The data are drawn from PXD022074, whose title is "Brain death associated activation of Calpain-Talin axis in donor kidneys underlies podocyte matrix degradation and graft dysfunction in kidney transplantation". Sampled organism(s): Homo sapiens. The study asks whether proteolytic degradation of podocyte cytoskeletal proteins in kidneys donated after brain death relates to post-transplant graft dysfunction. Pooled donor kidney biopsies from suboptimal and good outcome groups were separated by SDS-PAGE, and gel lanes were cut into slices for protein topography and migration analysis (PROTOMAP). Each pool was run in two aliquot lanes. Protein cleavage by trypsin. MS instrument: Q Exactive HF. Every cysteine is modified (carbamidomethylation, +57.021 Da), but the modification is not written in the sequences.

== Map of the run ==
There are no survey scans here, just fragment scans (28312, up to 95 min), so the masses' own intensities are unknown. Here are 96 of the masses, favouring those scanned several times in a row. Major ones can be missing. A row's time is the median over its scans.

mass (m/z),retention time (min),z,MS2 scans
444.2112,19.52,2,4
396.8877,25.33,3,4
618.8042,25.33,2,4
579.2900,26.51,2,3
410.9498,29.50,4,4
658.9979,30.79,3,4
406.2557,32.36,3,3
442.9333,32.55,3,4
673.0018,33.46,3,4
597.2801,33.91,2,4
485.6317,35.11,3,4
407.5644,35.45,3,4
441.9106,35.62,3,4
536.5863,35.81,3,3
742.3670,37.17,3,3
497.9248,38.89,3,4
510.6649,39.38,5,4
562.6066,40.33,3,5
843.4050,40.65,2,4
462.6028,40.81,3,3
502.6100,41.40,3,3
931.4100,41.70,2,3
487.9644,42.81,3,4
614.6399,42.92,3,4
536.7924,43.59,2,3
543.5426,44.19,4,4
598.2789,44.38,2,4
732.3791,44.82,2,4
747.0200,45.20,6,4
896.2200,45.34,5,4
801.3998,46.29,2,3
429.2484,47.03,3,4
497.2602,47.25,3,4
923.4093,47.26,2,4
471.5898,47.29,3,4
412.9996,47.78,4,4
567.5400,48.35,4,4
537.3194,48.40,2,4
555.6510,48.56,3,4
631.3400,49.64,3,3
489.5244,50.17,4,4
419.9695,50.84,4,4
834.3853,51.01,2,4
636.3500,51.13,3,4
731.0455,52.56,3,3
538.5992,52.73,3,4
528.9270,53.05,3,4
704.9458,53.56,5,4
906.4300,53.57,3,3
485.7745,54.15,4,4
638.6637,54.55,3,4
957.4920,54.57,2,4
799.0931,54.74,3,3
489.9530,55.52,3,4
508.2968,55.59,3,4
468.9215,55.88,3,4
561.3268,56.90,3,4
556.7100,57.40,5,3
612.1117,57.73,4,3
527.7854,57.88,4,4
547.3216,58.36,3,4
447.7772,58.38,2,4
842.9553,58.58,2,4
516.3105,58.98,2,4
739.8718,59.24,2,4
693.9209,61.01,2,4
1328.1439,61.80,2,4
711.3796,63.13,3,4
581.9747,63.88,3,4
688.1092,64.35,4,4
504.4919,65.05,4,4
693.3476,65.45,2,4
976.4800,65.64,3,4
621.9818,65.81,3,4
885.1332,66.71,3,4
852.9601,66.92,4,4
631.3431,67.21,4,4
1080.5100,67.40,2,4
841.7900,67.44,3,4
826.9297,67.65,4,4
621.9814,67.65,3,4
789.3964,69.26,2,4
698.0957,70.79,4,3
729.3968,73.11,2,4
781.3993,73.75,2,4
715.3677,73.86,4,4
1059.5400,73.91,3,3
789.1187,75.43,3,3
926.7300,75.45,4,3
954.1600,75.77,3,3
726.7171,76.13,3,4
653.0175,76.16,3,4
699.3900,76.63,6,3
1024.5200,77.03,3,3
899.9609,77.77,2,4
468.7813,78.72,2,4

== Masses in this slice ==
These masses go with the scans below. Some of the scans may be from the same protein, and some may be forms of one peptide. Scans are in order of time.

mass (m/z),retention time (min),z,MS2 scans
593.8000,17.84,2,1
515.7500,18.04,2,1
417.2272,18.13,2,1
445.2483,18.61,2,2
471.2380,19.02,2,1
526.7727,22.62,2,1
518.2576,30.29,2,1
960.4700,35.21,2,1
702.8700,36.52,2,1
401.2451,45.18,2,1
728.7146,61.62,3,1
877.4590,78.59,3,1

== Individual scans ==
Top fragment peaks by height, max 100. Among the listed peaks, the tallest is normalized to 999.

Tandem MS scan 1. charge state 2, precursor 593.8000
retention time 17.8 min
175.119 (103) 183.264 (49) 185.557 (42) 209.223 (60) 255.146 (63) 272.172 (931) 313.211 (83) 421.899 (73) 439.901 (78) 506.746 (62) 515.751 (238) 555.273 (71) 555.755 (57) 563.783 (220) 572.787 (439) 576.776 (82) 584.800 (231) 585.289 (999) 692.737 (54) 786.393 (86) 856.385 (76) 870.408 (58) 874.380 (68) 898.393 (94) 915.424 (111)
Marked peaks: y1 +R = 175.119, y2 +P = 272.172, y8 2+ = 515.751, b2 +RR = 313.211, b6 = 786.393, b7 +E = 915.424, b8 2+ +P = 506.746, y2-NH3 = 255.146, y7-H2O = 856.385, b7-NH3 = 898.393, precursor-H2O 2+ = 584.800, precursor-NH3 2+ = 585.289
Putative peptide: RRESQEEPR [99%]
From: Epidermal growth factor receptor kinase substrate 8-like protein 2 (EPS8L2, Q9H6S3)

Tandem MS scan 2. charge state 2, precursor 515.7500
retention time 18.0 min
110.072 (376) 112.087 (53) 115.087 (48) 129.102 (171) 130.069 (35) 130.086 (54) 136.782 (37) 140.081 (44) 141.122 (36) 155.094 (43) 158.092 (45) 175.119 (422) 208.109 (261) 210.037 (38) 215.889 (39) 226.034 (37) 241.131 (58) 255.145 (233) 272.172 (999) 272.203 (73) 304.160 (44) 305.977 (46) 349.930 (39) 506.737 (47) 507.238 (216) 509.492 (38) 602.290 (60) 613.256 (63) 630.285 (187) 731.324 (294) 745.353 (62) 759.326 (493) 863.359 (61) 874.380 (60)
Against scan 1, this peptide measures about 156.10 Da lighter. Recurring here: that scan's y1 and y2. Moved by the same mass: scan 1's b6 to 630.285 (b5 here), b7 to 759.326 (b6 here).
Marked peaks: y1 +R = 175.119, y2 +P = 272.172, y6 = 745.353, b5 = 630.285, b6 +E = 759.326, y1-NH3 = 158.092, y2-NH3 = 255.145, b5-NH3 = 613.256, a5 = 602.290, precursor-NH3 2+ = 507.238, immonium R-NH3 = 112.087
Putative peptide: RESQEEPR [99%]
From: Epidermal growth factor receptor kinase substrate 8-like protein 2 (EPS8L2, Q9H6S3)

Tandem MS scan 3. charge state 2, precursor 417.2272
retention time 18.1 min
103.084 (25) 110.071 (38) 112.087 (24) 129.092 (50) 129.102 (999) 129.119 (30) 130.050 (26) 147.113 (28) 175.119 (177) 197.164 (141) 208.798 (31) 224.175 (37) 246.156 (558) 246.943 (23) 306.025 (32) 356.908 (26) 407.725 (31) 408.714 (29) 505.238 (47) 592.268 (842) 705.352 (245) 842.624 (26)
Marked peaks: y1 +R = 175.119, y2 +A = 246.156, y5 +GSD = 505.238, y6 +S = 592.268, y7 +I = 705.352, b2-H2O = 224.175, precursor-NH3 2+ = 408.714, immonium R-NH3 = 112.087
Putative peptide: KISGSDAR [99%]
From: Ribosomal protein S6 kinase alpha-3 (RPS6KA3, P51812)

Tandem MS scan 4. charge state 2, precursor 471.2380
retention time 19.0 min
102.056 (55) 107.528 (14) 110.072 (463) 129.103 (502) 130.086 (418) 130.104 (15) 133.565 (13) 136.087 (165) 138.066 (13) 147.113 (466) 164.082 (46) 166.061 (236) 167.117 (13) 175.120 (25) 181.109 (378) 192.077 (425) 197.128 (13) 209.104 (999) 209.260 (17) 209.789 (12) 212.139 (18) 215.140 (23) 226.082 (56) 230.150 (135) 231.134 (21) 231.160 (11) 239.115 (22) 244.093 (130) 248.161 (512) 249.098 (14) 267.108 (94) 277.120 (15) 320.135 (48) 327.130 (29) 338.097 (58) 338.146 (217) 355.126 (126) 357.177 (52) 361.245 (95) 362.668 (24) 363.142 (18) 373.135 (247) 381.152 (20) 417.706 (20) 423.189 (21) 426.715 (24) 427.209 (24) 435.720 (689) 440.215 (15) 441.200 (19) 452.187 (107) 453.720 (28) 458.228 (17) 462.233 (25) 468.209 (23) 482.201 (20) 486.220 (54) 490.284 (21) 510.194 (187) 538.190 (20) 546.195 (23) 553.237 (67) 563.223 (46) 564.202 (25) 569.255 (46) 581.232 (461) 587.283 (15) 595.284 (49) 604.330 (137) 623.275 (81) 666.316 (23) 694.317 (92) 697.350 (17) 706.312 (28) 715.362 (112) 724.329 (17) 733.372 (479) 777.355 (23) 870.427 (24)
Marked peaks: y1 +K = 147.113, y2 +T = 248.161, y3 +I = 361.245, y4 +E = 490.284, y5 +N = 604.330, y6 +E = 733.372, y7 +H = 870.427, y7 2+ = 435.720, b2 +AH = 209.104, b3 +E = 338.146, b4 +N = 452.187, b5 +E = 581.232, b6 +I = 694.317, y1-H2O = 129.103, y1-NH3 = 130.086, y2-H2O = 230.150, y2-NH3 = 231.134, y6-H2O = 715.362, y7-H2O 2+ = 426.715, y7-NH3 2+ = 427.209, b3-H2O = 320.135, b5-H2O = 563.223, b5-NH3 = 564.202, b7-H2O = 777.355, a2 = 181.109, a5 = 553.237, a6 = 666.316, precursor-H2O 2+ = 462.233, internal-IT-H2O = 197.128, internal-IT = 215.140, internal-EN-H2O = 226.082, internal-HE-CO = 239.115, internal-EN = 244.093, internal-HE-H2O = 249.098, internal-HE = 267.108, internal-ENE-H2O = 355.126, internal-NEI = 357.177, internal-HEN-H2O = 363.142, internal-ENE = 373.135, internal-HEN = 381.152, internal-NEIT = 458.228, internal-ENEI = 486.220, internal-HENE = 510.194, immonium E = 102.056, immonium H = 110.072, y1-H2O 13C = 130.104
Putative peptide: AHENEITK [99%]
From: Decorin (DCN, P07585)

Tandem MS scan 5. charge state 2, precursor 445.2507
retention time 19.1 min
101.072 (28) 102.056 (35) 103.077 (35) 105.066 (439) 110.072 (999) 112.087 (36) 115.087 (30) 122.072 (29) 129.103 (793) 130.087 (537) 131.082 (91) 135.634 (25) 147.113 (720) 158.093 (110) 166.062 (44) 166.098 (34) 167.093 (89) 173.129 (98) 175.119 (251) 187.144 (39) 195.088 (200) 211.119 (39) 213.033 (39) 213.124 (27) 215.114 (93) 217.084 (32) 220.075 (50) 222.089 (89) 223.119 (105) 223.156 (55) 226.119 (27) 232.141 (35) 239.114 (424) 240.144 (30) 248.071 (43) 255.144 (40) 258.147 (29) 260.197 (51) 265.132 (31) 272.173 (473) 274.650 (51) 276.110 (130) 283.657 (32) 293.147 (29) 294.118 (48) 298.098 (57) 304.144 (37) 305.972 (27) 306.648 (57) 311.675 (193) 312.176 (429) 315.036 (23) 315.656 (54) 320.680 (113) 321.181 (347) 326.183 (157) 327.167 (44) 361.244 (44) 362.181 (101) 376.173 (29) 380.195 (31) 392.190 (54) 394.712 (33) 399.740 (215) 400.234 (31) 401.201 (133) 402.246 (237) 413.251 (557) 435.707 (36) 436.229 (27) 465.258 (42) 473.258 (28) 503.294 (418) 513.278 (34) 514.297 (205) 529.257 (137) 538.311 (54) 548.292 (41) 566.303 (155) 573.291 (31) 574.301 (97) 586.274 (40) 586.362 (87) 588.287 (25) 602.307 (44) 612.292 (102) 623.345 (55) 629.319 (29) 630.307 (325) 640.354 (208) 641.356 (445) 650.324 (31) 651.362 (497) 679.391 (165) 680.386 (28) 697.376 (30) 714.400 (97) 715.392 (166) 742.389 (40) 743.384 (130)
Marked peaks: y1 +K = 147.113, y2 +L = 260.197, y3 +T = 361.244, y5 +PQ = 586.362, b2 +M(ox)R = 304.144, b3 +P = 401.201, b4 +Q = 529.257, b4 2+ = 265.132, b5 +T = 630.307, b5 2+ = 315.656, b6 +L = 743.384, y1-H2O = 129.103, y1-NH3 = 130.087, b2-CH4SO = 240.144, b4-CH4SO = 465.258, b5-CH4SO = 566.303, b5-H2O = 612.292, b5-H2O 2+ = 306.648, b6-CH4SO = 679.391, a5 = 602.307, a6 = 715.392, precursor-CH4SO 2+ = 413.251, immonium Q = 101.072, immonium R-NH3 = 112.087
Putative peptide: M(ox)RPQTLK [55%]
From: Epidermal growth factor receptor kinase substrate 8-like protein 2 (EPS8L2, Q9H6S3), if the peptide is right

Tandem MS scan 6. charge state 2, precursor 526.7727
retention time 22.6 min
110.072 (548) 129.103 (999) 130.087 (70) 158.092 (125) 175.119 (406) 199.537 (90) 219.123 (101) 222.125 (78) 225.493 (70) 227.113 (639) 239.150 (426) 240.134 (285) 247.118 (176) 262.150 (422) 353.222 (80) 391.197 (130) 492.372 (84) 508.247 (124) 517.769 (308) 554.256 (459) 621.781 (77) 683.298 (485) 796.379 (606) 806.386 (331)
Marked peaks: y1 +R = 175.119, y2 +S = 262.150, y3 +E = 391.197, y4 +Y = 554.256, y5 +E = 683.298, y6 +I = 796.379, y1-NH3 = 158.092, b2-H2O = 239.150, b2-NH3 = 240.134, b3-NH3 = 353.222, precursor-H2O 2+ = 517.769
Putative peptide: QKIEYESR [99%]
From: Rho GTPase-activating protein 24 (ARHGAP24, Q8N264)

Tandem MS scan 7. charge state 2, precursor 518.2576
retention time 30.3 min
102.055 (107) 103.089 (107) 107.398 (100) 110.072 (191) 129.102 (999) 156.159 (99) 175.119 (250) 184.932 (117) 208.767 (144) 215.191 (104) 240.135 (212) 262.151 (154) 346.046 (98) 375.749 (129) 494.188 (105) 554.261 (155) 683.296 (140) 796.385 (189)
Compared with scan 6, this peptide measures about 17.03 Da lighter. Recurring here: scan 6's y1, y2, y4, y5 and y6.
Marked peaks: y1 +R = 175.119, y2 +S = 262.151, y4 +YE = 554.261, y5 +E = 683.296, y6 +I = 796.385, b2 +(pyro)-QK = 240.135, immonium E = 102.055
Putative peptide: (pyro)-QKIEYESR [99%]
From: Rho GTPase-activating protein 24 (ARHGAP24, Q8N264)

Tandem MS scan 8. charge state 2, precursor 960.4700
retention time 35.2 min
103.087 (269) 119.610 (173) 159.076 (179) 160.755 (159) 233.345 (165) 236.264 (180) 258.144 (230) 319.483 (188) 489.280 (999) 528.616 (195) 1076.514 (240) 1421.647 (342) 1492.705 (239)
Marked peaks: y5 = 489.280, y11 = 1076.514, y16 = 1421.647, y17 +A = 1492.705, b2 +SA = 159.076, b3 +V = 258.144
Putative peptide: SAVVAAGGGSSGQVTSN(deam)GSIGR [90%]
From: Putative lipid scramblase CLPTM1 (CLPTM1, O96005)

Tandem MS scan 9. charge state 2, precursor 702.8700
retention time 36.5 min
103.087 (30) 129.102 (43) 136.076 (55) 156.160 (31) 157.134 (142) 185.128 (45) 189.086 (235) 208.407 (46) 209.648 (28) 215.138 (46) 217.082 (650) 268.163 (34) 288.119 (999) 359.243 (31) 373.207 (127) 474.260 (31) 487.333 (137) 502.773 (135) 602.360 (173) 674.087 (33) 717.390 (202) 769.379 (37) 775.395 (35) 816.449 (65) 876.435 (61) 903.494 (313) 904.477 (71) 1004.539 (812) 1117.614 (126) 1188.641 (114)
Marked peaks: y4 = 487.333, y5 +D = 602.360, y6 +D = 717.390, y7 +V = 816.449, y8 +S = 903.494, y9 +T = 1004.539, y9 2+ = 502.773, y10 +I = 1117.614, y11 +A = 1188.641, b2 +SE = 217.082, b3 +A = 288.119, y1-H2O = 129.102, a2 = 189.086, internal-AI-CO = 157.134, internal-AI = 185.128, internal-IT = 215.138, internal-AITS = 373.207
Putative peptide: SEAITSVDDAIRK [99%]
From: Epidermal growth factor receptor kinase substrate 8-like protein 2 (EPS8L2, Q9H6S3)

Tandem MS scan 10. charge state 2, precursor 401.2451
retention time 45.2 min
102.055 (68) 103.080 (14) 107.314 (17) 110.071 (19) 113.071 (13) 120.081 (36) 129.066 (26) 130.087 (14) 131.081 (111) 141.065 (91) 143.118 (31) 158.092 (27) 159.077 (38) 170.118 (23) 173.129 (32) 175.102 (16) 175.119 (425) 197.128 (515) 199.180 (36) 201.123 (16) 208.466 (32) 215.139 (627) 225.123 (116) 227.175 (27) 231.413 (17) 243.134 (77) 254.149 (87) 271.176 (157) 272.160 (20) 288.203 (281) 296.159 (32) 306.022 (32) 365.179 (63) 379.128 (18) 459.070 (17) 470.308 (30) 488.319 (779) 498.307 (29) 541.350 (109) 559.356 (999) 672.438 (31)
Marked peaks: y1 +R = 175.119, y2 +L = 288.203, y4 +SL = 488.319, y5 +A = 559.356, y6 +L = 672.438, b2 +EL = 243.134, y1-NH3 = 158.092, y2-NH3 = 271.176, y4-H2O = 470.308, y5-H2O = 541.350, b2-H2O = 225.123, b3-H2O = 296.159, a1 = 102.055, a2 = 215.139, internal-AS-CO = 131.081, internal-AS-H2O = 141.065, internal-AS = 159.077, internal-SL-CO = 173.129, internal-LL-CO = 199.180, internal-SL = 201.123, internal-LL = 227.175, internal-LAS-H2O = 254.149, internal-LAS = 272.160
Putative peptide: ELASLLR [98%]
From: Alpha-N-acetylglucosaminidase (NAGLU, P54802) (or a close relative)

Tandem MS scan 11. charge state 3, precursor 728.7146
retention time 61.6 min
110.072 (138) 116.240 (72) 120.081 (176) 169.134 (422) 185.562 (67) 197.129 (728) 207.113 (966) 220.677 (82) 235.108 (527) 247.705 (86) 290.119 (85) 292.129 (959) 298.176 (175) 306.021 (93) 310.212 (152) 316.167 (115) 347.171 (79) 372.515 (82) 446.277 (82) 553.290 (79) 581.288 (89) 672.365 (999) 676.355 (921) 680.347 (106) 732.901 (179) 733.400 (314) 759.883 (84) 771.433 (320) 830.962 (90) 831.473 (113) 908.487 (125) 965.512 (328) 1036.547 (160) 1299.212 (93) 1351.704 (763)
Marked peaks: y4 = 446.277, y6 +PE = 672.365, y7 +V = 771.433, y8 +H = 908.487, y9 +G = 965.512, y10 +A = 1036.547, y13 +PAF = 1351.704, y13 2+ = 676.355, y14 2+ +L = 732.901, y16 2+ +PV = 830.962, b2 +SF = 235.108, b3 +G = 292.129, a2 = 207.113, internal-PV-CO = 169.134, internal-PV = 197.129, internal-TPV = 298.176, internal-PVL = 310.212, internal-AFAG = 347.171, immonium H = 110.072, immonium F = 120.081, y14 2+ 13C = 733.400
Putative peptide: SFGMTPVLPAFAGHVPEAVTR [99%]
From: Alpha-N-acetylglucosaminidase (NAGLU, P54802)

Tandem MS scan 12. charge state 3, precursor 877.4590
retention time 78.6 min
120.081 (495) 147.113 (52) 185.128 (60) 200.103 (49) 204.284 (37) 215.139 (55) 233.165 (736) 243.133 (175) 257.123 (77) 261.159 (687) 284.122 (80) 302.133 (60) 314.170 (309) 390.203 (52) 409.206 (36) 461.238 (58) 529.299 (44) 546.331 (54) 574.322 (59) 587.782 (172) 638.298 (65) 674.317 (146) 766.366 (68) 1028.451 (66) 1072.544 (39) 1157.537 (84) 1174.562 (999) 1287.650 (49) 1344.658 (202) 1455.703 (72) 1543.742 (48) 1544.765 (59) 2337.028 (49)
Marked peaks: y1 +K = 147.113, y3 +FD = 409.206, y5 +HQ = 674.317, y9 = 1174.562, y9 2+ = 587.782, y10 +I = 1287.650, y11 +G = 1344.658, y13 +AQ = 1543.742, b2 +LF = 261.159, b5 +LEA = 574.322, y9-NH3 = 1157.537, y12-NH3 = 1455.703, a2 = 233.165, a5 = 546.331, internal-AL = 185.128, internal-AQ = 200.103, internal-LE-CO = 215.139, internal-LE = 243.133, internal-QQ = 257.123, internal-VDS-H2O = 284.122, internal-VDS = 302.133, internal-LEA = 314.170, internal-FLE = 390.203, internal-FLEA = 461.238, internal-PFQQH = 638.298, immonium F = 120.081
Putative peptide: LFLEALVDSVAQGIPFQQHQFDK [90%]
From: Alpha-N-acetylglucosaminidase (NAGLU, P54802)

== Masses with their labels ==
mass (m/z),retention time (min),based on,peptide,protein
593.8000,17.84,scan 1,RRESQEEPR,EPS8L2
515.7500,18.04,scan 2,RESQEEPR,EPS8L2
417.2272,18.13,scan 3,KISGSDAR,RPS6KA3
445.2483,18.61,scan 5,M(ox)RPQTLK (uncertain),"EPS8L2, if the peptide is right"
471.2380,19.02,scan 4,AHENEITK,DCN
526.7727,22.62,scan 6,QKIEYESR,ARHGAP24
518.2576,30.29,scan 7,(pyro)-QKIEYESR,ARHGAP24
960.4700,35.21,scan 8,SAVVAAGGGSSGQVTSN(deam)GSIGR,CLPTM1
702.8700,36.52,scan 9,SEAITSVDDAIRK,EPS8L2
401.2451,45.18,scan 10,ELASLLR,NAGLU (or a close relative)
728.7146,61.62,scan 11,SFGMTPVLPAFAGHVPEAVTR,NAGLU
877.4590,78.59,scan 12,LFLEALVDSVAQGIPFQQHQFDK,NAGLU

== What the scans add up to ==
- Scans 1, 2 and 9: 3 peptides of Epidermal growth factor receptor kinase substrate 8-like protein 2 (EPS8L2, Q9H6S3). These scans cover residues 65-77 and 237-245 of its 715 residues. Scan 5 may belong here too.
- Scans 10, 11 and 12: 3 peptides of Alpha-N-acetylglucosaminidase (NAGLU, P54802). These scans cover residues 235-255, 587-593 and 677-699 of its 743 residues. 1 of the peptides could also come from a close relative.